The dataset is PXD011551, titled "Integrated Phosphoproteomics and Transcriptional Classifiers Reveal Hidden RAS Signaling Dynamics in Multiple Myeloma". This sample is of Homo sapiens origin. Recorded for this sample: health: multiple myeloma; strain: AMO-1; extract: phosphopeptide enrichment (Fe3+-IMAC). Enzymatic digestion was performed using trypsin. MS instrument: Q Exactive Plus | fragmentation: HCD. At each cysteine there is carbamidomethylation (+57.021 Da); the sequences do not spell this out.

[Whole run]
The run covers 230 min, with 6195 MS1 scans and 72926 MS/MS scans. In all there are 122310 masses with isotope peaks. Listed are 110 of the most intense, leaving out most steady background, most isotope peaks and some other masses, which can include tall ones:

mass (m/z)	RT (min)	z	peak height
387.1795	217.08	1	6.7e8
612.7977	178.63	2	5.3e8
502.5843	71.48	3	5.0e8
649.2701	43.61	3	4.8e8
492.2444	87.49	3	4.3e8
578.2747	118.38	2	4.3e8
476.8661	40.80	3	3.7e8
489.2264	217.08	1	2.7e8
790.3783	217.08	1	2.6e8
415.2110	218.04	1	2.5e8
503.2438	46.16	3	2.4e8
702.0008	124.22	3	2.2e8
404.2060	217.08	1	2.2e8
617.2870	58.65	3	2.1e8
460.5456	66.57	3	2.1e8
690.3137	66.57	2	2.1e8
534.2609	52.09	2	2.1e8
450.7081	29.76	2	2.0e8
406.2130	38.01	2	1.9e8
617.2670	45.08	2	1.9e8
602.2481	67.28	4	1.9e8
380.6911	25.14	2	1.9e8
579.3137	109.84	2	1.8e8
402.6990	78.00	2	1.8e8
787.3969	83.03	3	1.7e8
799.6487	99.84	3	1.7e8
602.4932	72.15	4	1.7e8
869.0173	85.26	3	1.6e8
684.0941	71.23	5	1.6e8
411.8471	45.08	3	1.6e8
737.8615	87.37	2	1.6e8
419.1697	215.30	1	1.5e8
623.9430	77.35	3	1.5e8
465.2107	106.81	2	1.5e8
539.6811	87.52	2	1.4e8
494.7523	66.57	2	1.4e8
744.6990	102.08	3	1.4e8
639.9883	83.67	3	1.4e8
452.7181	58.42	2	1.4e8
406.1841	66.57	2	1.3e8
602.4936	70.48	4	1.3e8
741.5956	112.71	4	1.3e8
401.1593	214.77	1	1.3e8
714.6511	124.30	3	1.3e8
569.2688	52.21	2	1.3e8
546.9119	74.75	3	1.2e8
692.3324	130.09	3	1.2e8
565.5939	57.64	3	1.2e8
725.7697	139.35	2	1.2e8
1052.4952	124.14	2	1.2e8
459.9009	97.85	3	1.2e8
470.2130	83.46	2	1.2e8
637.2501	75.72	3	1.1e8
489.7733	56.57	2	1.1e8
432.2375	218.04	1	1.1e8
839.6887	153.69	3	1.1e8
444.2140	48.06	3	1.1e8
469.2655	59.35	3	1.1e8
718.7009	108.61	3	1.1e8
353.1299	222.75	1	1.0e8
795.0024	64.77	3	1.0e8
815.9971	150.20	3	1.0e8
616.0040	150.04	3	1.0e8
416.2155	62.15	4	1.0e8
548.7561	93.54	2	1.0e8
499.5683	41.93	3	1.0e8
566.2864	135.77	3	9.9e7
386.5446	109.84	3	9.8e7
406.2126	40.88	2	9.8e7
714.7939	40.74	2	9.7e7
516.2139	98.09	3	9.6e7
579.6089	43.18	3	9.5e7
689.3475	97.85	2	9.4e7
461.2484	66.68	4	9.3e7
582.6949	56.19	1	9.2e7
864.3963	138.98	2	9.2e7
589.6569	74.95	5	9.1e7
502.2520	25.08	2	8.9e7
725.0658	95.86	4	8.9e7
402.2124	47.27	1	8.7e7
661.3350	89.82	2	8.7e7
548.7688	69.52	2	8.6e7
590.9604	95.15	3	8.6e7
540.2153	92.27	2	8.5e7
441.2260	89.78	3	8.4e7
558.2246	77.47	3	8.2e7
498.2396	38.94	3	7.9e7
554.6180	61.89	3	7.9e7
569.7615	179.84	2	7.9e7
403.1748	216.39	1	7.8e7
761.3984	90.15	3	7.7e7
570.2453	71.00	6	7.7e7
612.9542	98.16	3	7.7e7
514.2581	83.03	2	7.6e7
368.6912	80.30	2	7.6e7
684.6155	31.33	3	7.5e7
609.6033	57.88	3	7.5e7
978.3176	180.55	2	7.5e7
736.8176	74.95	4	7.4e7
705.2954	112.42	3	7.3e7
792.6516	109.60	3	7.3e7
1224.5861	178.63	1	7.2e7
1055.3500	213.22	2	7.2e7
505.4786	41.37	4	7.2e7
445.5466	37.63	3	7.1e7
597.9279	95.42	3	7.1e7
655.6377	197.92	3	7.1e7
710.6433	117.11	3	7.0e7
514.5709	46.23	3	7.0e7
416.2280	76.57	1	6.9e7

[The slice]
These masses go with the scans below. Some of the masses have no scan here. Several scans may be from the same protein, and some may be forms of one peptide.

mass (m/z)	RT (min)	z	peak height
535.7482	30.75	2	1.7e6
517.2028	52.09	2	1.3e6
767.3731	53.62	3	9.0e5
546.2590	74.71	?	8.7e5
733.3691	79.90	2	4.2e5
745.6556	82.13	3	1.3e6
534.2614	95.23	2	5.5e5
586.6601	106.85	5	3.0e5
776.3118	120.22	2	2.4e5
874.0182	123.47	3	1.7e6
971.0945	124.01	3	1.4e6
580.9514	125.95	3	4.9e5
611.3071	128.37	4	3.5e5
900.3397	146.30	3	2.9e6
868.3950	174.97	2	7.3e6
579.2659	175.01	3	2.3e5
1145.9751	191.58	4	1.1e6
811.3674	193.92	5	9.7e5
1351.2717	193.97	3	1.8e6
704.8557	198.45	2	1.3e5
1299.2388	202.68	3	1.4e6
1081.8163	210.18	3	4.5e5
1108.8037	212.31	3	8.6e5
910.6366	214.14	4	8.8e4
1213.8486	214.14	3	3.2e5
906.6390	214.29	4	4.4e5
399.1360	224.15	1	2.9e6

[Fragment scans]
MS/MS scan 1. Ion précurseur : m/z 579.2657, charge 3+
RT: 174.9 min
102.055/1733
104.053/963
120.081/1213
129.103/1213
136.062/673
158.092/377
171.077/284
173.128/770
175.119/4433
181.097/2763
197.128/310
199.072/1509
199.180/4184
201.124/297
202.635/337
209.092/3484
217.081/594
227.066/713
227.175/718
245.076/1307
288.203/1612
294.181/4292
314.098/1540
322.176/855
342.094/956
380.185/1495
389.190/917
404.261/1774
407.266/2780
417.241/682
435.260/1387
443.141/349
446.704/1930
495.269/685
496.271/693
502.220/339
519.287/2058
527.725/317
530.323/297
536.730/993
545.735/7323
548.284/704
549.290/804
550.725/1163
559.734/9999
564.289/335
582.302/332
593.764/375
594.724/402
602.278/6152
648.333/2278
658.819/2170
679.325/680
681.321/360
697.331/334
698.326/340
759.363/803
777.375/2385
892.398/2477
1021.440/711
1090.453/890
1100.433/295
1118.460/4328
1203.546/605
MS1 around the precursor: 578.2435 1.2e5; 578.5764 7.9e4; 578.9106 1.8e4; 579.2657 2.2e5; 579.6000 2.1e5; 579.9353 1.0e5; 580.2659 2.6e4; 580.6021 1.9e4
ID: [Gln->pyro-Glu]-QPLLLS[Phospho]EDEEDTKR [99%]
Peak labels: 175.119 (y1); 404.261 (y3); 202.635 (y3²⁺); 519.287 (y4); 648.333 (y5); 777.375 (y6); 389.190 (y6²⁺); 892.398 (y7); 446.704 (y7²⁺); 1021.440 (y8); 594.724 (y9²⁺); 209.092 (b2); 322.176 (b3); 435.260 (b4); 158.092 (y1-NH3); 759.363 (y6-H2O); 380.185 (y6-H2O²⁺); 502.220 (y8-H2O²⁺); 545.735 (y9-H3PO4²⁺); 1203.546 (y10-H3PO4); 602.278 (y10-H3PO4²⁺); 658.819 (y11-H3PO4²⁺); 697.331 (b6-H2O); 181.097 (a2); 294.181 (a3); 407.266 (a4); 199.072 (int. DT-H2O); 199.180 (int. LL-CO); 217.081 (int. DT); 227.066 (int. ED-H2O); 227.175 (int. LL); 245.076 (int. ED); 102.055 (immonium E)

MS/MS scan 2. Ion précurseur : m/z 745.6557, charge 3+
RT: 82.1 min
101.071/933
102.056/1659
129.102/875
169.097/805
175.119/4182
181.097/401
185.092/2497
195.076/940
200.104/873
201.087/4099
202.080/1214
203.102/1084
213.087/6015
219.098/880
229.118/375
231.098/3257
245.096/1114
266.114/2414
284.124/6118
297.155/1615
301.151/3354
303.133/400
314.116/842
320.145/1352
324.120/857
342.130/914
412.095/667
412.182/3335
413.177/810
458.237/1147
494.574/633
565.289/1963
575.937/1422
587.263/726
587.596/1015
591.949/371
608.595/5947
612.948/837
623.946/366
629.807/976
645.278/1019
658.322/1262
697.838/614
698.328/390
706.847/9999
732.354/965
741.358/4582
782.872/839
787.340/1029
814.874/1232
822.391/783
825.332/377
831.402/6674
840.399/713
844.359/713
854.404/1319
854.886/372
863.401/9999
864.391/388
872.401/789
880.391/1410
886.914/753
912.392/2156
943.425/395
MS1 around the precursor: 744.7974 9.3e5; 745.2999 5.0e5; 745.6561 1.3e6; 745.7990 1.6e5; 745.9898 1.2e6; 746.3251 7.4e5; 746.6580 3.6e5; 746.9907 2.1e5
ID: DPAQPM[Oxidation]S[Phospho]PGEATQSGARPADR [99%]
Peak labels: 175.119 (y1); 181.097 (y3²⁺); 458.237 (y4); 565.289 (y11²⁺); 629.807 (y12²⁺); 658.322 (y13²⁺); 706.847 (y14²⁺); 912.392 (y17²⁺); 213.087 (b2); 284.124 (b3); 412.182 (b4); 697.838 (y14-H2O²⁺); 698.328 (y14-NH3²⁺); 741.358 (y15-H3PO4²⁺); 814.874 (y16-H3PO4²⁺); 863.401 (y17-H3PO4²⁺); 880.391 (y17-CH4SO²⁺); 195.076 (b2-H2O); 266.114 (b3-H2O); 185.092 (a2); 169.097 (int. PA); 200.104 (int. AQ); 201.087 (int. EA); 245.096 (int. PM[Oxidation]); 297.155 (int. PAQ); 301.151 (int. ATQ); 412.095 (int. PM[Oxidation]S[Phospho]); 101.071 (immonium Q); 102.056 (immonium E)

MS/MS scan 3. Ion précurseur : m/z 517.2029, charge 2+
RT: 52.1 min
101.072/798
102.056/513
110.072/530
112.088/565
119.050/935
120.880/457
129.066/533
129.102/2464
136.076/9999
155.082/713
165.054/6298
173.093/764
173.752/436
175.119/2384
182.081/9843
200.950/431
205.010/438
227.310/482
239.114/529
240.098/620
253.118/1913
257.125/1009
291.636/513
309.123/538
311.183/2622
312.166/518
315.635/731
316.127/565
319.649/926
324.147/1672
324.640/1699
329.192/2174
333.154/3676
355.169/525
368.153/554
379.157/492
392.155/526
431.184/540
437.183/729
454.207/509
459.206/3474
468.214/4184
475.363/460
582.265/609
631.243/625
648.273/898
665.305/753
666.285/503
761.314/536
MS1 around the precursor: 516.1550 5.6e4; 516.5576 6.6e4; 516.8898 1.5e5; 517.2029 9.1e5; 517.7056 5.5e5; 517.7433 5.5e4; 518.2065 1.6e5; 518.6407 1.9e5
ID: QQQS[Phospho]QTAY [85%]; alternatively QQQSQT[Phospho]AY [10%]
Positional isomers that this scan does not fully resolve.
Peak labels, taking the likeliest candidate: 182.081 (y1); 253.118 (y2); 257.125 (b2); 239.114 (b2-H2O); 240.098 (b2-NH3); 368.153 (b3-NH3); 454.207 (b4-H3PO4); 582.265 (b5-H3PO4); 101.072 (a1); 468.214 (parent-H3PO4²⁺); 155.082 (int. TA-H2O); 173.093 (int. TA); 136.076 (immonium Y)

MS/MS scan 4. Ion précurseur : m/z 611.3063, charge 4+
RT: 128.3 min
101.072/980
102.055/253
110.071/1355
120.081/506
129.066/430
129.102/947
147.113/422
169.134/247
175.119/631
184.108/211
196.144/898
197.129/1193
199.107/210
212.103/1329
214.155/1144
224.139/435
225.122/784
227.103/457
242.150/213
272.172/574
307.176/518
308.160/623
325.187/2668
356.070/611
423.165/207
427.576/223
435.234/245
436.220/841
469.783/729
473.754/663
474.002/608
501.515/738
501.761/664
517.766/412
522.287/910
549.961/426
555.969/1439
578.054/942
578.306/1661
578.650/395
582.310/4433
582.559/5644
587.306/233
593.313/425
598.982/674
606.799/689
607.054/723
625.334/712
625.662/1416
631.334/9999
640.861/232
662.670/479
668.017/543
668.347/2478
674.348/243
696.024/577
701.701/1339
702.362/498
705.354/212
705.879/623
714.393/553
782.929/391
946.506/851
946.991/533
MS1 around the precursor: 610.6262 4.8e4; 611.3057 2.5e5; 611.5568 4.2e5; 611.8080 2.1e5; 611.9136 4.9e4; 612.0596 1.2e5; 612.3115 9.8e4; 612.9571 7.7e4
ID: QLT[Phospho]QPETHFGREPAAAISRPR [98%]
Peak labels: 175.119 (y1); 272.172 (y2); 469.783 (y9²⁺); 640.861 (y12²⁺); 427.576 (y12³⁺); 714.393 (y13²⁺); 782.929 (y14²⁺); 522.287 (y14³⁺); 555.969 (y15³⁺); 598.982 (y16³⁺); 946.506 (y17²⁺); 631.334 (y17³⁺); 242.150 (b2); 423.165 (b3); 705.879 (y13-NH3²⁺); 224.139 (b2-H2O); 225.122 (b2-NH3); 325.187 (b3-H3PO4); 101.072 (a1); 214.155 (a2); 606.799 (parent-H2O⁴⁺); 607.054 (parent-NH3⁴⁺); 199.107 (int. PE-CO); 227.103 (int. PE); 102.055 (immonium E); 110.071 (immonium H); 120.081 (immonium F)

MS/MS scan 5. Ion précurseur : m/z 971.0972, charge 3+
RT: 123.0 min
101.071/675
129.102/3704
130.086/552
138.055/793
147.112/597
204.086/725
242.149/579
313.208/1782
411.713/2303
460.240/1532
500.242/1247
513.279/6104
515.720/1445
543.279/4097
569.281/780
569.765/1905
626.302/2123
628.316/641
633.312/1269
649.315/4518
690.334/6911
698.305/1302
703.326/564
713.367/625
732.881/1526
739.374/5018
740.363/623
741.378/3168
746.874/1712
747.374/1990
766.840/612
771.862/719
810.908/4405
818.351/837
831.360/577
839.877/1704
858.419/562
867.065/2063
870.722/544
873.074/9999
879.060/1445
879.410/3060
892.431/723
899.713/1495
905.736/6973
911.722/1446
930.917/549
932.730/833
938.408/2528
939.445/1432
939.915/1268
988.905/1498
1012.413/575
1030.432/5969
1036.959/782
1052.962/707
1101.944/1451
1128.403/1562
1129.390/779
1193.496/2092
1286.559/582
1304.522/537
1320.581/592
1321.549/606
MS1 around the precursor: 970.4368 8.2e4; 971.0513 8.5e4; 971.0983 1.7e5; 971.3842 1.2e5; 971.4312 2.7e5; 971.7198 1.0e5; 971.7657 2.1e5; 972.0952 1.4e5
ID: AGIPQHHPPMAQNLQYPDDS[Phospho]DDEKK [99%]
Peak labels: 147.112 (y1); 1128.403 (y9); 988.905 (y16²⁺); 242.149 (b3); 741.378 (b7); 569.281 (b11²⁺); 633.312 (b12²⁺); 690.334 (b13²⁺); 746.874 (b14²⁺); 810.908 (b15²⁺); 892.431 (b16²⁺); 129.102 (y1-H2O); 130.086 (y1-NH3); 703.326 (y6-H3PO4); 818.351 (y7-H3PO4); 1030.432 (y9-H3PO4); 515.720 (y9-H3PO4²⁺); 1193.496 (y10-H3PO4); 1321.549 (y11-H3PO4); 939.915 (y16-H3PO4²⁺); 1036.959 (y18-H3PO4²⁺); 1286.559 (y22-H3PO4²⁺); 101.071 (a2); 747.374 (b14²⁺ 13C)

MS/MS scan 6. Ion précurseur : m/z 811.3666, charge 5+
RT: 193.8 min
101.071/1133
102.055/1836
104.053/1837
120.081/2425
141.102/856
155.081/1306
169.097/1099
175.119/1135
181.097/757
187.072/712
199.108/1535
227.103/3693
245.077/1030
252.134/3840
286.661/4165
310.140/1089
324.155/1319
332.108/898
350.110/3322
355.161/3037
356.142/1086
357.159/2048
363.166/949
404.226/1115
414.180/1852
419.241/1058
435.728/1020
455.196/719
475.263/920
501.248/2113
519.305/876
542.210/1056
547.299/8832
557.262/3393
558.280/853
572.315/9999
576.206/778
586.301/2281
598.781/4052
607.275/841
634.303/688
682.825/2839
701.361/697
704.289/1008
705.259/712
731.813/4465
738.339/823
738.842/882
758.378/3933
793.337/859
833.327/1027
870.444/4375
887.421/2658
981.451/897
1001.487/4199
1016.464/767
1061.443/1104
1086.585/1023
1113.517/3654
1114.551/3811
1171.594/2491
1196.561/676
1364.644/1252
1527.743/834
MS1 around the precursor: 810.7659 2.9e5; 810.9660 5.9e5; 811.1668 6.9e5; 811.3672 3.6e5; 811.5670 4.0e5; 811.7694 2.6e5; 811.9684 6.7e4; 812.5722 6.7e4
ID: RYVEPPEMIGPM[Oxidation]LPEQFSDEVEPAT[Phospho]PEEGEPATQR picked at isotope +1 [60%]; alternatively RYVEPPEM[Oxidation]IGPMLPEQFSDEVEPAT[Phospho]PEEGEPATQR picked at isotope +1 [30%]
Positional isomers that this scan does not fully resolve.
Peak labels, taking the likeliest candidate: 175.119 (y1); 404.226 (y3); 475.263 (y4); 572.315 (y5); 286.661 (y5²⁺); 701.361 (y6); 758.378 (y7); 887.421 (y8); 1016.464 (y9); 1113.517 (y10); 557.262 (y10²⁺); 731.813 (y13²⁺); 419.241 (b3); 558.280 (b9²⁺); 1196.561 (y11-H3PO4); 598.781 (y11-H3PO4²⁺); 634.303 (y12-H3PO4²⁺); 1364.644 (y13-H3PO4); 682.825 (y13-H3PO4²⁺); 141.102 (int. PA-CO); 155.081 (int. GP); 169.097 (int. PA); 187.072 (int. EG); 199.108 (int. EP-CO); 227.103 (int. EP); 245.077 (int. DE); 324.155 (int. EPP); 332.108 (int. SDE); 350.110 (int. PAT[Phospho]); 355.161 (int. PEQ); 356.142 (int. PEE); 363.166 (int. QFS); 455.196 (int. PPEM); 542.210 (int. PEEGE); 576.206 (int. PAT[Phospho]PE); 704.289 (int. PEQFSD); 101.071 (immonium Q); 102.055 (immonium E); 104.053 (immonium M); 120.081 (immonium F)

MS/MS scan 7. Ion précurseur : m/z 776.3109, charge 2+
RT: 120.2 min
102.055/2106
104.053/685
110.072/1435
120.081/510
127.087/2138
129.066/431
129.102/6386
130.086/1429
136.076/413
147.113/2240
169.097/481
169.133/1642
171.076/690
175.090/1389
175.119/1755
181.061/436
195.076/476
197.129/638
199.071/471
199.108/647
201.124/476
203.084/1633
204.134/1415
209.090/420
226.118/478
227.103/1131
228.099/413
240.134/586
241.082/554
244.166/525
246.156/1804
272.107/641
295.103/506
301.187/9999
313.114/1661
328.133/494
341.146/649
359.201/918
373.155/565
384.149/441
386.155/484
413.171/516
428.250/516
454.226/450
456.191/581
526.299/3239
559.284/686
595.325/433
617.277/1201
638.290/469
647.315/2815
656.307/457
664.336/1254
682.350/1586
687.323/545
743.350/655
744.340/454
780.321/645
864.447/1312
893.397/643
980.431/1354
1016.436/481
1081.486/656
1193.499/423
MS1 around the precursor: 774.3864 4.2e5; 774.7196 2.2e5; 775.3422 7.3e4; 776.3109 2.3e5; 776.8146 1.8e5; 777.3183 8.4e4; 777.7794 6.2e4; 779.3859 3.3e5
ID: AMS[Phospho]TTSISS[Phospho]PQPGK [75%]; alternatively AMST[Phospho]TSISS[Phospho]PQPGK [15%]
Positional isomers that this scan does not fully resolve.
Peak labels, taking the likeliest candidate: 147.113 (y1); 204.134 (y2); 301.187 (y3); 526.299 (y5); 780.321 (y7); 893.397 (y8); 980.431 (y9); 1081.486 (y10); 203.084 (b2); 129.102 (y1-H2O); 130.086 (y1-NH3); 595.325 (y6-H3PO4); 682.350 (y7-H3PO4); 272.107 (b3-H3PO4); 373.155 (b4-H3PO4); 175.090 (a2); 104.053 (immonium M)

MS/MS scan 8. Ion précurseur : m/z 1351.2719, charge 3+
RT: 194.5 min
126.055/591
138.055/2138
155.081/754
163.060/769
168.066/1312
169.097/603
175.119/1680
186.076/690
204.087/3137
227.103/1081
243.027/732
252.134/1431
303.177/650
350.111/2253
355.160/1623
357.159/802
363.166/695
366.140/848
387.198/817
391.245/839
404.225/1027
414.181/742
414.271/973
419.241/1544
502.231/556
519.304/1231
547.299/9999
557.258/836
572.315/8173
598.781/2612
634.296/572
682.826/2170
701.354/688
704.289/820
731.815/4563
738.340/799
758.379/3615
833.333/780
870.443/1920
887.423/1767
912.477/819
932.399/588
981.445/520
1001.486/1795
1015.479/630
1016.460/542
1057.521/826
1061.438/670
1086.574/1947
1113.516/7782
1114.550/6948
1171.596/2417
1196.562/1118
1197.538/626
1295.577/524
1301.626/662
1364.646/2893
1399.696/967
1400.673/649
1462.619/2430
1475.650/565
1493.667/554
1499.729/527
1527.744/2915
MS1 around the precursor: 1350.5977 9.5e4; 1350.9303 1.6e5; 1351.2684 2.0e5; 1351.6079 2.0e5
ID: RYVEPPEMIGPM[Oxidation]LPEQFSDEVEPAT[Phospho]PEEGEPATQR [50%]; alternatively RYVEPPEM[Oxidation]IGPMLPEQFSDEVEPAT[Phospho]PEEGEPATQR [40%]
Positional isomers that this scan does not fully resolve.
Peak labels, taking the likeliest candidate: 175.119 (y1); 303.177 (y2); 404.225 (y3); 572.315 (y5); 701.354 (y6); 758.379 (y7); 887.423 (y8); 1016.460 (y9); 1113.516 (y10); 557.258 (y10²⁺); 1462.619 (y13); 731.815 (y13²⁺); 419.241 (b3); 387.198 (y3-NH3); 1196.562 (y11-H3PO4); 598.781 (y11-H3PO4²⁺); 634.296 (y12-H3PO4²⁺); 1364.646 (y13-H3PO4); 682.826 (y13-H3PO4²⁺); 391.245 (a3); 155.081 (int. GP); 169.097 (int. PA); 227.103 (int. EP); 350.111 (int. PAT[Phospho]); 355.160 (int. PEQ); 363.166 (int. QFS); 502.231 (int. PEQF); 704.289 (int. PEQFSD)

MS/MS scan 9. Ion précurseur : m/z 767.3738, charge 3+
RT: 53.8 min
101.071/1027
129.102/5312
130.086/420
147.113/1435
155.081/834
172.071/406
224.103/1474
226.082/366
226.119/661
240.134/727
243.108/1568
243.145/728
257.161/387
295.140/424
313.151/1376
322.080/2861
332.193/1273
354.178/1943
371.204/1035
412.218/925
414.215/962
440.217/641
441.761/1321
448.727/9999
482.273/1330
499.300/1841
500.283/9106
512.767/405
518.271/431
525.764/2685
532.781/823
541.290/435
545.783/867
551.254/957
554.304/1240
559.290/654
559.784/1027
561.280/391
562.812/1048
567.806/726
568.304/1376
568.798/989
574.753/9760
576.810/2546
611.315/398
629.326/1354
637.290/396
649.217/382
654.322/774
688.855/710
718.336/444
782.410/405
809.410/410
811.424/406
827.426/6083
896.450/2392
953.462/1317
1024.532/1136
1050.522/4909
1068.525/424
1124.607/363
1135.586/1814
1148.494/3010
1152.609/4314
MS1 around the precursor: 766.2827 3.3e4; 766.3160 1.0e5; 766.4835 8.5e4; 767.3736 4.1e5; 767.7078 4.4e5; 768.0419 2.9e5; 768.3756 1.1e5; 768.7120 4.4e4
ID: KNQKPSQVNGAPGS[Phospho]PTEPAGQK [99%]
Peak labels: 147.113 (y1); 332.193 (y3); 500.283 (y5); 629.326 (y6); 827.426 (y8); 414.215 (y8²⁺); 1148.494 (y11); 574.753 (y11²⁺); 243.145 (b2); 371.204 (b3); 499.300 (b4); 541.290 (b10²⁺); 1152.609 (b11); 576.810 (b11²⁺); 129.102 (y1-H2O); 130.086 (y1-NH3); 257.161 (y2-H2O); 611.315 (y6-H2O); 809.410 (y8-H2O); 896.450 (y9-H3PO4); 448.727 (y9-H3PO4²⁺); 953.462 (y10-H3PO4); 1050.522 (y11-H3PO4); 525.764 (y11-H3PO4²⁺); 561.280 (y12-H3PO4²⁺); 226.119 (b2-NH3); 354.178 (b3-NH3); 482.273 (b4-NH3); 532.781 (b10-NH3²⁺); 1135.586 (b11-NH3); 567.806 (b11-H2O²⁺); 155.081 (int. PG); 172.071 (int. NG); 243.108 (int. NQ); 295.140 (int. PSQ-H2O); 313.151 (int. PSQ); 322.080 (int. PGS[Phospho]); 412.218 (int. PSQV); 101.071 (immonium Q)

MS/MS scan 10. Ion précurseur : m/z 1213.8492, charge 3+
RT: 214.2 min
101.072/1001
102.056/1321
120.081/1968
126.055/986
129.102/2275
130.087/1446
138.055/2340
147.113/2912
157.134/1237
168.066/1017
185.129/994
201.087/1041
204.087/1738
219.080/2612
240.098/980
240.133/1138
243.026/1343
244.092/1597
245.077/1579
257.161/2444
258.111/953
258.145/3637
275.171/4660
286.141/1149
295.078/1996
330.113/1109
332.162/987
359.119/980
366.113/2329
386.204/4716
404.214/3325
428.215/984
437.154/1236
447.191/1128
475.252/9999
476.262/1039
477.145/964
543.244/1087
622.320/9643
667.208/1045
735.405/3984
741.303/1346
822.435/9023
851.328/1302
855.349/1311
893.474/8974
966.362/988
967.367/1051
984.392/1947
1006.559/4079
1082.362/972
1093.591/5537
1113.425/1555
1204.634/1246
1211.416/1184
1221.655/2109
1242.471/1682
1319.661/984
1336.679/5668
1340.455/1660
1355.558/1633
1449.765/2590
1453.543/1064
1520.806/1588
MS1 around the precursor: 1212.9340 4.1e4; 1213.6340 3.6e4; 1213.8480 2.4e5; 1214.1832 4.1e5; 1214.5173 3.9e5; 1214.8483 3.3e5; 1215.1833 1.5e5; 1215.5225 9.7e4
ID: ALGGEDS[Phospho]ENEEELGDEAM[Oxidation]M[Oxidation]ALDQSLASLFAEQK [99%]
Peak labels: 147.113 (y1); 275.171 (y2); 404.214 (y3); 475.252 (y4); 622.320 (y5); 735.405 (y6); 822.435 (y7); 893.474 (y8); 1006.559 (y9); 1093.591 (y10); 1221.655 (y11); 1336.679 (y12); 1449.765 (y13); 1520.806 (y14); 185.129 (b2); 428.215 (b5); 543.244 (b6); 1082.362 (b10); 1211.416 (b11); 1340.455 (b12); 1453.543 (b13); 129.102 (y1-H2O); 130.087 (y1-NH3); 257.161 (y2-H2O); 258.145 (y2-NH3); 386.204 (y3-H2O); 1204.634 (y11-NH3); 1319.661 (y12-NH3); 741.303 (b8-H3PO4); 855.349 (b9-H3PO4); 984.392 (b10-H3PO4); 1113.425 (b11-H3PO4); 1242.471 (b12-H3PO4); 1355.558 (b13-H3PO4); 157.134 (a2); 201.087 (int. EA); 219.080 (int. AM[Oxidation]); 240.098 (int. EQ-H2O); 244.092 (int. EN); 245.077 (int. ED); 258.111 (int. EQ); 286.141 (int. LGD); 295.078 (int. M[Oxidation]M[Oxidation]); 332.162 (int. M[Oxidation]AL); 359.119 (int. GGED); 437.154 (int. AM[Oxidation]M[Oxidation]A); 447.191 (int. M[Oxidation]ALD); 101.072 (immonium Q); 102.056 (immonium E); 120.081 (immonium F)

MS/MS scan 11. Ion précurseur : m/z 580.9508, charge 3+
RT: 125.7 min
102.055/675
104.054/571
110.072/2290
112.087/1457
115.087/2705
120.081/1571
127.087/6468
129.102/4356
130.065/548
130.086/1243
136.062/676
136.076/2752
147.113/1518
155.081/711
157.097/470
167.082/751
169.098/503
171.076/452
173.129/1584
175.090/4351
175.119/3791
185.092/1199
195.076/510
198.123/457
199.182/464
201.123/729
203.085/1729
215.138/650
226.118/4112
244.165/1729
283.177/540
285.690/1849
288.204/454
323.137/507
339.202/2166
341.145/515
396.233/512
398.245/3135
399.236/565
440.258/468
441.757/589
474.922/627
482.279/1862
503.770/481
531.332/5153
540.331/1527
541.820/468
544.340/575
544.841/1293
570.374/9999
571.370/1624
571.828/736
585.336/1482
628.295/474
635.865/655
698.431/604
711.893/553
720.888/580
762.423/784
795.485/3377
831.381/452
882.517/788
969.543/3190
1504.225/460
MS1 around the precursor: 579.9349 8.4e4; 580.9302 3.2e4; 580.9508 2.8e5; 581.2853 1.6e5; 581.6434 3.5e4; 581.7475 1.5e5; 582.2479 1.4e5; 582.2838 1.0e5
ID: AMS[Phospho]TTSISSPQPGKLR [65%]; alternatively AMST[Phospho]TSISSPQPGKLR [30%]
Positional isomers that this scan does not fully resolve.
Peak labels, taking the likeliest candidate: 175.119 (y1); 288.204 (y2); 570.374 (y5); 285.690 (y5²⁺); 698.431 (y6); 795.485 (y7); 398.245 (y7²⁺); 882.517 (y8); 441.757 (y8²⁺); 969.543 (y9); 541.820 (y10²⁺); 585.336 (y11²⁺); 635.865 (y12²⁺); 203.085 (b2); 720.888 (y14-H3PO4²⁺); 175.090 (a2); 283.177 (int. PGK); 104.054 (immonium M); 112.087 (immonium R-NH3)

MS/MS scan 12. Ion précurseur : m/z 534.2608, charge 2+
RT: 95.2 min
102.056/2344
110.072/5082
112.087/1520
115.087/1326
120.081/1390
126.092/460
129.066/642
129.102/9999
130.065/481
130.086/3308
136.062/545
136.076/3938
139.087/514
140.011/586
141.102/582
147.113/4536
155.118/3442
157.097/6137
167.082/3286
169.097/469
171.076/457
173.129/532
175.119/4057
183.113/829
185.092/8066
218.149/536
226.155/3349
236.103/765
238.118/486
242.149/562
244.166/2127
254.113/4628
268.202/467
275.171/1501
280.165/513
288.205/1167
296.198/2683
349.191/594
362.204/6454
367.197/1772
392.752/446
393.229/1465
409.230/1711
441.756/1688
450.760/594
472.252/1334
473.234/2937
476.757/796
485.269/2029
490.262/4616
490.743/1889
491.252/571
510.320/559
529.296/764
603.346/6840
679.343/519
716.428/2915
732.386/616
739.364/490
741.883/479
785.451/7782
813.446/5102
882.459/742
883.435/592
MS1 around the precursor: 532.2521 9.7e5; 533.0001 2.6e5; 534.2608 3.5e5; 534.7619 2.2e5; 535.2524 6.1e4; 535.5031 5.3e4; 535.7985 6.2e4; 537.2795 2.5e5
ID: SPS[Phospho]LLQSGAK [99%]
Peak labels: 147.113 (y1); 218.149 (y2); 275.171 (y3); 362.204 (y4); 490.262 (y5); 603.346 (y6); 716.428 (y7); 883.435 (y8); 490.743 (y9²⁺); 185.092 (b2); 129.102 (y1-H2O); 130.086 (y1-NH3); 472.252 (y5-H2O); 473.234 (y5-NH3); 785.451 (y8-H3PO4); 393.229 (y8-H3PO4²⁺); 441.756 (y9-H3PO4²⁺); 167.082 (b2-H2O); 254.113 (b3-H3PO4); 367.197 (b4-H3PO4); 157.097 (a2); 485.269 (parent-H3PO4²⁺); 129.066 (int. GA); 242.149 (int. LQ)

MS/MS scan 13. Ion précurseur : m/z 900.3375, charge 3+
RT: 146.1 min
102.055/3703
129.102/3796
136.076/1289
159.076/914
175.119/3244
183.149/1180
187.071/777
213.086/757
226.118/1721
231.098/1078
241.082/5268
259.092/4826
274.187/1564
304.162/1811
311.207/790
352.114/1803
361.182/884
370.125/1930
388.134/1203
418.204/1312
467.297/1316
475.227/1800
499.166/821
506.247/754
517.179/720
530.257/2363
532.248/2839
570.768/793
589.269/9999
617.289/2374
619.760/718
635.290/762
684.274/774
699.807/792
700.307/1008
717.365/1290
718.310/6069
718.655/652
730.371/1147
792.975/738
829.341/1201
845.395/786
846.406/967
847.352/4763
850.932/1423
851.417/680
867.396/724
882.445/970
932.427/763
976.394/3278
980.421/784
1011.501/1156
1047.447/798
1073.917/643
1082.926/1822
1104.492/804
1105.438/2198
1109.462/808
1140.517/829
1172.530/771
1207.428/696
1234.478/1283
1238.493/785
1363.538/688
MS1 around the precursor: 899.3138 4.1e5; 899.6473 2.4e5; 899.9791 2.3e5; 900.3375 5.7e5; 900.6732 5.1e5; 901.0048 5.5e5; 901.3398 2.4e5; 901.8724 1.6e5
ID: KAGPLGGS[Phospho]S[Phospho]YEEEEEEEEGGGGGER [80%]; alternatively KAGPLGGS[Phospho]SY[Phospho]EEEEEEEEGGGGGER [10%]; alternatively KAGPLGGSS[Phospho]Y[Phospho]EEEEEEEEGGGGGER [5%]
Positional isomers that this scan does not fully resolve.
Peak labels, taking the likeliest candidate: 175.119 (y1); 304.162 (y2); 361.182 (y3); 418.204 (y4); 475.227 (y5); 532.248 (y6); 589.269 (y7); 718.310 (y8); 847.352 (y9); 976.394 (y10); 1105.438 (y11); 1234.478 (y12); 467.297 (b5); 700.307 (y8-H2O); 829.341 (y9-H2O); 980.421 (b10-H3PO4); 1109.462 (b11-H3PO4); 619.760 (b12-H3PO4²⁺); 684.274 (b13-H3PO4²⁺); 159.076 (int. EG-CO); 187.071 (int. EG); 226.118 (int. AGP); 231.098 (int. EE-CO); 241.082 (int. EE-H2O); 259.092 (int. EE); 370.125 (int. EEE-H2O); 388.134 (int. EEE); 517.179 (int. EEEE); 102.055 (immonium E); 136.076 (immonium Y)

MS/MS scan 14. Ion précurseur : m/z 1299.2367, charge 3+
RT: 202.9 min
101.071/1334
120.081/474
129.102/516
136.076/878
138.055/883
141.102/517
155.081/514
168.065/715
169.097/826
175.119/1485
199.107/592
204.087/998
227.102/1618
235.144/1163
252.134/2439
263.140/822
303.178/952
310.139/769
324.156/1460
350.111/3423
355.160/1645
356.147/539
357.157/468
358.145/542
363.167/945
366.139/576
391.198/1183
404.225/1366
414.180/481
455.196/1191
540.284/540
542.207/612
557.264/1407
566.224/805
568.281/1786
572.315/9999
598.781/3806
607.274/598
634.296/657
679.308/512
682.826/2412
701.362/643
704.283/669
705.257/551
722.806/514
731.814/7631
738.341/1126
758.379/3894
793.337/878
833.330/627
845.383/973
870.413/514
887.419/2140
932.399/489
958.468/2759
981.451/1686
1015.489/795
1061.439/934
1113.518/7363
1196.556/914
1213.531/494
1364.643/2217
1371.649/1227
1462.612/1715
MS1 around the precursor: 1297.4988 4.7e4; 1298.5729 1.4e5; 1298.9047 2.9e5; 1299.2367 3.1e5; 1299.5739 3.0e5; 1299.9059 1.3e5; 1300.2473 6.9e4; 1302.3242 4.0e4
ID: YVEPPEMIGPM[Oxidation]LPEQFSDEVEPAT[Phospho]PEEGEPATQR [45%]; alternatively YVEPPEM[Oxidation]IGPMLPEQFSDEVEPAT[Phospho]PEEGEPATQR [40%]
Positional isomers that this scan does not fully resolve.
Peak labels, taking the likeliest candidate: 175.119 (y1); 303.178 (y2); 404.225 (y3); 572.315 (y5); 701.362 (y6); 758.379 (y7); 887.419 (y8); 557.264 (y10²⁺); 1462.612 (y13); 731.814 (y13²⁺); 263.140 (b2); 1113.518 (b10); 1196.556 (y11-H3PO4); 598.781 (y11-H3PO4²⁺); 634.296 (y12-H3PO4²⁺); 1364.643 (y13-H3PO4); 682.826 (y13-H3PO4²⁺); 722.806 (y13-H2O²⁺); 568.281 (b5-H2O); 235.144 (a2); 141.102 (int. PA-CO); 155.081 (int. GP); 169.097 (int. PA); 199.107 (int. EP-CO); 227.102 (int. EP); 324.156 (int. EPP); 350.111 (int. PAT[Phospho]); 355.160 (int. PEQ); 356.147 (int. PEE); 358.145 (int. PEM); 363.167 (int. QFS); 455.196 (int. PPEM); 542.207 (int. PEEGE); 101.071 (immonium Q); 120.081 (immonium F); 136.076 (immonium Y)

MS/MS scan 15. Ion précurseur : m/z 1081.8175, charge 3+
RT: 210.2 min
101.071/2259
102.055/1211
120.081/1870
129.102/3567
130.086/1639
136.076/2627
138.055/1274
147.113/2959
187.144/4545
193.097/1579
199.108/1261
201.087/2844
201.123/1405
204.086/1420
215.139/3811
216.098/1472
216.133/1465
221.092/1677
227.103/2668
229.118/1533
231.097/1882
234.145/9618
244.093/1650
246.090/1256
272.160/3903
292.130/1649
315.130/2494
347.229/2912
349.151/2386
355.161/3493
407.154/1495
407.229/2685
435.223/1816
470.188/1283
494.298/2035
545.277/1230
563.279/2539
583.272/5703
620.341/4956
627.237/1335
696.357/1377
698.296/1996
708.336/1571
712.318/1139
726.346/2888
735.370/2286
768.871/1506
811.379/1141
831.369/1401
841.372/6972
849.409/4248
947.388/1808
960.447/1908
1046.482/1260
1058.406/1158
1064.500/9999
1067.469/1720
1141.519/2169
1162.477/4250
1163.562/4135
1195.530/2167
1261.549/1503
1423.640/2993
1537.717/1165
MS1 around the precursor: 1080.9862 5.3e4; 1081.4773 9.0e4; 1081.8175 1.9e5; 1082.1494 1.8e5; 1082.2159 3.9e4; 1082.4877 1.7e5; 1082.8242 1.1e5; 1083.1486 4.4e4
ID: TLGYQYDPEQLDLAENMVSQNDGS[Phospho]FISK picked at isotope +1 [98%]
Peak labels: 147.113 (y1); 234.145 (y2); 347.229 (y3); 494.298 (y4); 947.388 (y8); 1162.477 (y10); 1261.549 (y11); 215.139 (b2); 272.160 (b3); 435.223 (b4); 563.279 (b5); 726.346 (b6); 841.372 (b7); 1067.469 (b9); 1195.530 (b10); 1423.640 (b12); 129.102 (y1-H2O); 130.086 (y1-NH3); 216.133 (y2-H2O); 620.341 (y6-H3PO4); 735.370 (y7-H3PO4); 849.409 (y8-H3PO4); 1064.500 (y10-H3PO4); 1163.562 (y11-H3PO4); 545.277 (b5-H2O); 708.336 (b6-H2O); 187.144 (a2); 407.229 (a4); 193.097 (int. GY-CO); 199.108 (int. PE-CO); 201.087 (int. AE); 201.123 (int. IS); 216.098 (int. SQ); 221.092 (int. GY); 227.103 (int. PE); 229.118 (int. LD); 244.093 (int. EN); 246.090 (int. NM); 292.130 (int. YQ); 315.130 (int. AEN); 349.151 (int. GYQ); 355.161 (int. PEQ); 407.154 (int. QYD); 470.188 (int. DPEQ); 583.272 (int. PEQLD); 696.357 (int. PEQLDL); 101.071 (immonium Q); 102.055 (immonium E); 120.081 (immonium F); 136.076 (immonium Y)

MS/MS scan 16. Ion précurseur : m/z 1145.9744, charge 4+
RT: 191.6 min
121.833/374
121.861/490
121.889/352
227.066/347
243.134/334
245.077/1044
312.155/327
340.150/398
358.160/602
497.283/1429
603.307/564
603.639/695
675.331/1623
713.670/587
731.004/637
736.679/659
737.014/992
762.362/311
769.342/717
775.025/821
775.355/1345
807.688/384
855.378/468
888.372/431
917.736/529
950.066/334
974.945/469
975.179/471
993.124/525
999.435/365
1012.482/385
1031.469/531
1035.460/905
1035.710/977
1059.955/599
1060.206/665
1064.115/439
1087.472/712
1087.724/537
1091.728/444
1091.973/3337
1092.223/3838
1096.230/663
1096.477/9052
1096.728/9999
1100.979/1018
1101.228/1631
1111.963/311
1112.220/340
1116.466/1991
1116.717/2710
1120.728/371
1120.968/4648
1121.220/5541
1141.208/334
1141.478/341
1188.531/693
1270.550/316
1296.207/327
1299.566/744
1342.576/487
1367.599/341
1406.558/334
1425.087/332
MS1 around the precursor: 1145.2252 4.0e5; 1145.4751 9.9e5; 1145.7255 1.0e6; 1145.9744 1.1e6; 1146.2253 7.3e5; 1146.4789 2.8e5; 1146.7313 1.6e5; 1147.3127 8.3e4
ID: no confident match

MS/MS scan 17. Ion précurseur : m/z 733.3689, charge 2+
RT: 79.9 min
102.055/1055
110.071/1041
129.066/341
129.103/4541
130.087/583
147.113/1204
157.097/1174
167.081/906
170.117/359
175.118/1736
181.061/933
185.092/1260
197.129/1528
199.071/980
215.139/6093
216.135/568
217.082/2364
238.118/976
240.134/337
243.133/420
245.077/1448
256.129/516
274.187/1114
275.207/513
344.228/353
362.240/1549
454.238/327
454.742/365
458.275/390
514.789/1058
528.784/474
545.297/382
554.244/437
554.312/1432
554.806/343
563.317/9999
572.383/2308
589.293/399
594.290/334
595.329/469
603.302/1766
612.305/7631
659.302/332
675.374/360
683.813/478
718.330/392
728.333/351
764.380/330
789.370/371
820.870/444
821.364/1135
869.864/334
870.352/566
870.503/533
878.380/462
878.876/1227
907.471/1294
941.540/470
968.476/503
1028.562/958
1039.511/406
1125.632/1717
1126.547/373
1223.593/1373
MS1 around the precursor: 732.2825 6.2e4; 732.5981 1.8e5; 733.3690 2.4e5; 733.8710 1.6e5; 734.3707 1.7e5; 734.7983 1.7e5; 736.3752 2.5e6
ID: EIPSATQS[Phospho]PISKK [80%]; alternatively EIPSAT[Phospho]QSPISKK [20%]
Positional isomers that this scan does not fully resolve.
Peak labels, taking the likeliest candidate: 147.113 (y1); 275.207 (y2); 362.240 (y3); 572.383 (y5); 968.476 (y8); 1039.511 (y9); 1126.547 (y10); 1223.593 (y11); 612.305 (y11²⁺); 243.133 (b2); 129.103 (y1-H2O); 130.087 (y1-NH3); 344.228 (y3-H2O); 870.503 (y8-H3PO4); 941.540 (y9-H3PO4); 1028.562 (y10-H3PO4); 514.789 (y10-H3PO4²⁺); 1125.632 (y11-H3PO4); 563.317 (y11-H3PO4²⁺); 603.302 (y11-H2O²⁺); 102.055 (a1); 215.139 (a2); 157.097 (int. PS-CO); 167.081 (int. PS-H2O); 185.092 (int. PS); 216.135 (int. SK); 238.118 (int. PSA-H2O); 256.129 (int. PSA)

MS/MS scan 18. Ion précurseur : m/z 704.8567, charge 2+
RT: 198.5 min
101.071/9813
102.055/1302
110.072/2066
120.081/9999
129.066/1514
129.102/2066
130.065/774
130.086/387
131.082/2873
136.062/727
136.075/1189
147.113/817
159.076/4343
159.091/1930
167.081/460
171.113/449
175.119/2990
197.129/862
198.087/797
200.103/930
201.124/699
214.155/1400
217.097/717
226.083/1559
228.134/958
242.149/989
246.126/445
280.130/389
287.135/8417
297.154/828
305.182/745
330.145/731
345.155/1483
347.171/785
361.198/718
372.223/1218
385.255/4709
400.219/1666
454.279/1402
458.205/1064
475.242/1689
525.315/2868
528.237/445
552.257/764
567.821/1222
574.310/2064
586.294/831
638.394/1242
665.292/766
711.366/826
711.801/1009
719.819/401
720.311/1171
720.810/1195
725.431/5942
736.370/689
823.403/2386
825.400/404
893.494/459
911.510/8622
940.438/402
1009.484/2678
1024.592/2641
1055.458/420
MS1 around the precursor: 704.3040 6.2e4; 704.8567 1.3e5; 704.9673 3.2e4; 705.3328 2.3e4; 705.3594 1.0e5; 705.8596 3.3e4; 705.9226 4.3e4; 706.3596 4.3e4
ID: SAQIWSLAS[Phospho]PLR [99%]
Peak labels: 175.119 (y1); 385.255 (y3); 552.257 (y4); 736.370 (y6); 823.403 (y7); 1009.484 (y8); 159.076 (b2); 287.135 (b3); 400.219 (b4); 586.294 (b5); 454.279 (y4-H3PO4); 525.315 (y5-H3PO4); 638.394 (y6-H3PO4); 725.431 (y7-H3PO4); 911.510 (y8-H3PO4); 1024.592 (y9-H3PO4); 131.082 (a2); 372.223 (a4); 200.103 (int. AQ); 201.124 (int. SL); 214.155 (int. QI-CO); 242.149 (int. QI); 101.071 (immonium Q); 159.091 (immonium W)

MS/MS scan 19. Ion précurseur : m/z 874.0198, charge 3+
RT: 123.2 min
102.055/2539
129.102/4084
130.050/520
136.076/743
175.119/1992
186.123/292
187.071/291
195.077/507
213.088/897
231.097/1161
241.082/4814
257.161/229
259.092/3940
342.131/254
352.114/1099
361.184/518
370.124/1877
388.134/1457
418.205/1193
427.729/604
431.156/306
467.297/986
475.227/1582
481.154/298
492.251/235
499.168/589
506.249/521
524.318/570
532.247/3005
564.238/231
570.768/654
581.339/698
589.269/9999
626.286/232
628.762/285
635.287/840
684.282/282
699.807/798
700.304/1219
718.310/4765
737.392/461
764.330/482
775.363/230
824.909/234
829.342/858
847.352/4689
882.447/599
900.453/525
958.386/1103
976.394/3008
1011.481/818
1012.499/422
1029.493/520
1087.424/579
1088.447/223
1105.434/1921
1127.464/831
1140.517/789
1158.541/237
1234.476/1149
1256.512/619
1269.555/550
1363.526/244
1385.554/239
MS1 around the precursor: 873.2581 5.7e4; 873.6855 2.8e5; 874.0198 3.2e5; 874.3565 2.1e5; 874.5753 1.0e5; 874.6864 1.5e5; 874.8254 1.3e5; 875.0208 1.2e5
ID: KAGPLGGS[Phospho]SYEEEEEEEEGGGGGER picked at isotope +1 [55%]; alternatively KAGPLGGSS[Phospho]YEEEEEEEEGGGGGER picked at isotope +1 [45%]
Positional isomers that this scan does not fully resolve.
Peak labels, taking the likeliest candidate: 175.119 (y1); 361.184 (y3); 418.205 (y4); 475.227 (y5); 532.247 (y6); 589.269 (y7); 718.310 (y8); 847.352 (y9); 976.394 (y10); 1105.434 (y11); 1234.476 (y12); 1363.526 (y13); 257.161 (b3); 467.297 (b5); 524.318 (b6); 581.339 (b7); 1127.464 (b11); 564.238 (b11²⁺); 1256.512 (b12); 628.762 (b12²⁺); 1385.554 (b13); 700.304 (y8-H2O); 829.342 (y9-H2O); 958.386 (y10-H2O); 1087.424 (y11-H2O); 737.392 (b9-H3PO4); 900.453 (b10-H3PO4); 1029.493 (b11-H3PO4); 1158.541 (b12-H3PO4); 684.282 (b13-H2O²⁺); 187.071 (int. EG); 231.097 (int. EE-CO); 241.082 (int. EE-H2O); 259.092 (int. EE); 370.124 (int. EEE-H2O); 388.134 (int. EEE); 102.055 (immonium E); 136.076 (immonium Y)

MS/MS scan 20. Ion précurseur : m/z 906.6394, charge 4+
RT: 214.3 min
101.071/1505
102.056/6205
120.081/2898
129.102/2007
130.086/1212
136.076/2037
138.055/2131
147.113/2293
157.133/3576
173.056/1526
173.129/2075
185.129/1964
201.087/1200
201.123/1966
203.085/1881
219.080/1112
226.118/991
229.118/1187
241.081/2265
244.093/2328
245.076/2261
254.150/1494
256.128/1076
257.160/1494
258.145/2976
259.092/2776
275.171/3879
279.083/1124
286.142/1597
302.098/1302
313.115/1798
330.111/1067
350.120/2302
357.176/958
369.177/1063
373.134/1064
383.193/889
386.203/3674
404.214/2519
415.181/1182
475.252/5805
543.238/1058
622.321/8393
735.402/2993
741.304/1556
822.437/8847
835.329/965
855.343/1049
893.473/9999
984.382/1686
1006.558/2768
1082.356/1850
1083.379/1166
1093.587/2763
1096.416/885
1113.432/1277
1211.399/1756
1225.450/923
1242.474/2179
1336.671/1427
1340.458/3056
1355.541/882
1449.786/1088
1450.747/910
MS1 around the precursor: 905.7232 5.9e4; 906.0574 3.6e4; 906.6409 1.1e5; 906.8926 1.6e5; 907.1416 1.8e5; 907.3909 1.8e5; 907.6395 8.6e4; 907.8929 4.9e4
Against scan 10, the neutral mass is about 16.00 Da lighter. Shared peaks include scan 10's y4, y5, y6, y7, y8, y9, y10 and y12.
ID: ALGGEDS[Phospho]ENEEELGDEAMM[Oxidation]ALDQSLASLFAEQK [50%]; alternatively ALGGEDS[Phospho]ENEEELGDEAM[Oxidation]MALDQSLASLFAEQK [50%]
Positional isomers that this scan does not fully resolve.
Peak labels, taking the likeliest candidate: 147.113 (y1); 275.171 (y2); 404.214 (y3); 475.252 (y4); 622.321 (y5); 735.402 (y6); 822.437 (y7); 893.473 (y8); 1006.558 (y9); 1093.587 (y10); 1336.671 (y12); 185.129 (b2); 543.238 (b6); 1082.356 (b10); 1211.399 (b11); 1340.458 (b12); 129.102 (y1-H2O); 130.086 (y1-NH3); 257.160 (y2-H2O); 258.145 (y2-NH3); 386.203 (y3-H2O); 741.304 (b8-H3PO4); 855.343 (b9-H3PO4); 984.382 (b10-H3PO4); 1113.432 (b11-H3PO4); 1242.474 (b12-H3PO4); 157.133 (a2); 173.056 (int. GD); 173.129 (int. SL-CO); 201.087 (int. EA); 201.123 (int. SL); 203.085 (int. AM); 219.080 (int. M[Oxidation]A); 229.118 (int. LD); 241.081 (int. EE-H2O); 244.093 (int. EN); 245.076 (int. ED); 259.092 (int. EE); 279.083 (int. MM[Oxidation]); 286.142 (int. LGD); 302.098 (int. GED); 350.120 (int. AMM[Oxidation]); 357.176 (int. LDQ); 373.134 (int. ENE); 415.181 (int. ELGD); 101.071 (immonium Q); 102.056 (immonium E); 120.081 (immonium F)

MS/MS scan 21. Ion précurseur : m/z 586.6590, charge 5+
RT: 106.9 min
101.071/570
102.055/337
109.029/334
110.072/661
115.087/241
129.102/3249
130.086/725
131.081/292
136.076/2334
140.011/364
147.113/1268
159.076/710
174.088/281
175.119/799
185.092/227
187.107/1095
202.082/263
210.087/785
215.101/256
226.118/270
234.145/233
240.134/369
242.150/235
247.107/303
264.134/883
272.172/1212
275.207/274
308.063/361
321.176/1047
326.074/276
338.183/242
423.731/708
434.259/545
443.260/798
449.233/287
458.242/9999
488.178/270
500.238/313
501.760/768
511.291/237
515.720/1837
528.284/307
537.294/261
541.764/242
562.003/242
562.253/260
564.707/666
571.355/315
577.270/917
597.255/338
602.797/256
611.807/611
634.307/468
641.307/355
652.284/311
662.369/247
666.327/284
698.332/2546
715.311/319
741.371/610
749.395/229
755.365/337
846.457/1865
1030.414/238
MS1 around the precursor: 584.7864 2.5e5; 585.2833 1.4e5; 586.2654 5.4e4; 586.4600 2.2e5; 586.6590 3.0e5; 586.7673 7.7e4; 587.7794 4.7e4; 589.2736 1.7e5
ID: AGIPQHHPPM[Oxidation]AQNLQYPDDS[Phospho]DDEKK picked at isotope +2 [70%]; alternatively AGIPQHHPPM[Oxidation]AQN[Deamidated]LQYPDDS[Phospho]DDEKK picked at isotope +1 [10%]; alternatively AGIPQHHPPM[Oxidation]AQNLQ[Deamidated]YPDDS[Phospho]DDEKK picked at isotope +1 [5%]
Deamidation and a 13C precursor both add about 1 Da.
Peak labels, taking the likeliest candidate: 147.113 (y1); 275.207 (y2); 634.307 (y5); 564.707 (y9²⁺); 242.150 (b3); 741.371 (b7); 541.764 (b10²⁺); 641.307 (b12²⁺); 698.332 (b13²⁺); 129.102 (y1-H2O); 130.086 (y1-NH3); 515.720 (y9-H3PO4²⁺); 597.255 (y10-H3PO4²⁺); 101.071 (a2); 500.238 (int. PQHH); 102.055 (immonium E); 110.072 (immonium H); 136.076 (immonium Y)

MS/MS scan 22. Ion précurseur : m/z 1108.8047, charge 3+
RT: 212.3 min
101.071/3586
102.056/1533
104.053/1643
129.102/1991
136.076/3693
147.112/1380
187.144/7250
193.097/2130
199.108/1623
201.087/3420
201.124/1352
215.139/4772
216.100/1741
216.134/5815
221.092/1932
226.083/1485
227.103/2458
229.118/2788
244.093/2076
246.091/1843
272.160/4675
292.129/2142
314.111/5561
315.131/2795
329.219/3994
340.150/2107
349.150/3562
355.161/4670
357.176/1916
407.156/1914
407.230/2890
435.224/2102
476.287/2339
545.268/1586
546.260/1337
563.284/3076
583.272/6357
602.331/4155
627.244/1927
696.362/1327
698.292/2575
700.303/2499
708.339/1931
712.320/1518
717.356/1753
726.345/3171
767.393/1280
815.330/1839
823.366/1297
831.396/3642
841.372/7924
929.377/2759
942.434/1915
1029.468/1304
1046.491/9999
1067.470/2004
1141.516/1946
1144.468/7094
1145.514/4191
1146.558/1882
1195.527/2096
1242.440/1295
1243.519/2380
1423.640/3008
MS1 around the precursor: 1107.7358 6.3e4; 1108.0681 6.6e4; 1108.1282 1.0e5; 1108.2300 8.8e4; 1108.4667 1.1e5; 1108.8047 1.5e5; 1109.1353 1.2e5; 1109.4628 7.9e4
ID: TLGYQYDPEQLDLAENMVSQNDGS[Phospho]FIS[Phospho]K picked at isotope +2 [95%]
Peak labels: 147.112 (y1); 314.111 (y2); 1242.440 (y10); 215.139 (b2); 272.160 (b3); 435.224 (b4); 563.284 (b5); 726.345 (b6); 841.372 (b7); 1067.470 (b9); 1195.527 (b10); 1423.640 (b12); 129.102 (y1-H2O); 216.134 (y2-H3PO4); 329.219 (y3-H3PO4); 476.287 (y4-H3PO4); 700.303 (y6-H3PO4); 815.330 (y7-H3PO4); 929.377 (y8-H3PO4); 1144.468 (y10-H3PO4); 545.268 (b5-H2O); 546.260 (b5-NH3); 708.339 (b6-H2O); 823.366 (b7-H2O); 187.144 (a2); 407.230 (a4); 193.097 (int. GY-CO); 199.108 (int. PE-CO); 201.087 (int. AE); 201.124 (int. LD-CO); 216.100 (int. SQ); 221.092 (int. GY); 226.083 (int. EN-H2O); 227.103 (int. PE); 229.118 (int. LD); 244.093 (int. EN); 246.091 (int. NM); 292.129 (int. YQ); 315.131 (int. AEN); 349.150 (int. GYQ); 355.161 (int. PEQ); 357.176 (int. QLD); 407.156 (int. QYD); 583.272 (int. PEQLD); 101.071 (immonium Q); 102.056 (immonium E); 104.053 (immonium M); 136.076 (immonium Y)

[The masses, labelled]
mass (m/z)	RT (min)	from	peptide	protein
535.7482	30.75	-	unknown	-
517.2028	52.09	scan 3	QQQS[Phospho]QTAY (site uncertain)	EIF3CL (or a close relative)
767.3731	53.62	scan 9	KNQKPSQVNGAPGS[Phospho]PTEPAGQK	MYBBP1A
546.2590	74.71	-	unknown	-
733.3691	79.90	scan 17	EIPSATQS[Phospho]PISKK (site uncertain)	MYBBP1A
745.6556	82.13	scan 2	DPAQPM[Oxidation]S[Phospho]PGEATQSGARPADR	MYBBP1A
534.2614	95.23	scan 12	SPS[Phospho]LLQSGAK	MYBBP1A
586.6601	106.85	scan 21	AGIPQHHPPM[Oxidation]AQNLQYPDDS[Phospho]DDEKK picked at isotope +2 (uncertain)	NECTIN1
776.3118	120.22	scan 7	AMS[Phospho]TTSISS[Phospho]PQPGK (site uncertain)	DBNL
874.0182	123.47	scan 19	KAGPLGGS[Phospho]SYEEEEEEEEGGGGGER picked at isotope +1 (site uncertain)	NECTIN1
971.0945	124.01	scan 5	AGIPQHHPPMAQNLQYPDDS[Phospho]DDEKK	NECTIN1
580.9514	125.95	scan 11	AMS[Phospho]TTSISSPQPGKLR (site uncertain)	DBNL
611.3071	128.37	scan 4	QLT[Phospho]QPETHFGREPAAAISRPR	DBNL
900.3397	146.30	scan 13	KAGPLGGS[Phospho]S[Phospho]YEEEEEEEEGGGGGER (site uncertain)	NECTIN1
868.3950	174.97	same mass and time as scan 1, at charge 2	[Gln->pyro-Glu]-QPLLLS[Phospho]EDEEDTKR	EIF3CL (or a close relative)
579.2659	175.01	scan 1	[Gln->pyro-Glu]-QPLLLS[Phospho]EDEEDTKR	EIF3CL (or a close relative)
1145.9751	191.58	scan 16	unknown	-
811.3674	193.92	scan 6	RYVEPPEMIGPM[Oxidation]LPEQFSDEVEPAT[Phospho]PEEGEPATQR picked at isotope +1 (site uncertain)	GAGE10
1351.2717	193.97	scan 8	RYVEPPEMIGPM[Oxidation]LPEQFSDEVEPAT[Phospho]PEEGEPATQR (site uncertain)	GAGE10
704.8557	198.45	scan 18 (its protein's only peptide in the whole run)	SAQIWSLAS[Phospho]PLR	ZNF445 (rests on one peptide)
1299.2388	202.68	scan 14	YVEPPEMIGPM[Oxidation]LPEQFSDEVEPAT[Phospho]PEEGEPATQR (site uncertain)	GAGE10
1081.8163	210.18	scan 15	TLGYQYDPEQLDLAENMVSQNDGS[Phospho]FISK picked at isotope +1	NECTIN1
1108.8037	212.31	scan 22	TLGYQYDPEQLDLAENMVSQNDGS[Phospho]FIS[Phospho]K picked at isotope +2	NECTIN1
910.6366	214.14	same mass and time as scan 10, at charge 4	ALGGEDS[Phospho]ENEEELGDEAM[Oxidation]M[Oxidation]ALDQSLASLFAEQK	MYBBP1A
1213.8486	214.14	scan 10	ALGGEDS[Phospho]ENEEELGDEAM[Oxidation]M[Oxidation]ALDQSLASLFAEQK	MYBBP1A
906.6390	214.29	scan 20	ALGGEDS[Phospho]ENEEELGDEAMM[Oxidation]ALDQSLASLFAEQK (site uncertain)	MYBBP1A
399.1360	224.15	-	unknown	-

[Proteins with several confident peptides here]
- Scans 1 and 3: 2 peptides of Eukaryotic translation initiation factor 3 subunit C-like protein (EIF3CL, B5ME19). These scans cover residues 34-47 and 907-914 of its 914 residues. Each could also come from a close relative.
- Scans 2, 9, 10, 12, 17 and 20: 5 peptides of Myb-binding protein 1A (MYBBP1A, Q9BQG0). These scans cover residues 5-25, 769-801, 1156-1168, 1254-1275 and 1308-1317 of its 1328 residues.
- Scans 4, 7 and 11: 3 peptides of Drebrin-like protein (DBNL, Q9UJU6). These scans cover residues 267-282 and 289-309 of its 430 residues.
- Scans 5, 13, 15, 19, 21 and 22: 3 peptides of Nectin-1 (NECTIN1, Q15223). These scans cover residues 403-451 and 485-512 of its 517 residues.
- Scans 6, 8 and 14: 2 peptides of G antigen 10 (GAGE10, A6NGK3). These scans cover residues 15-49 of its 116 residues.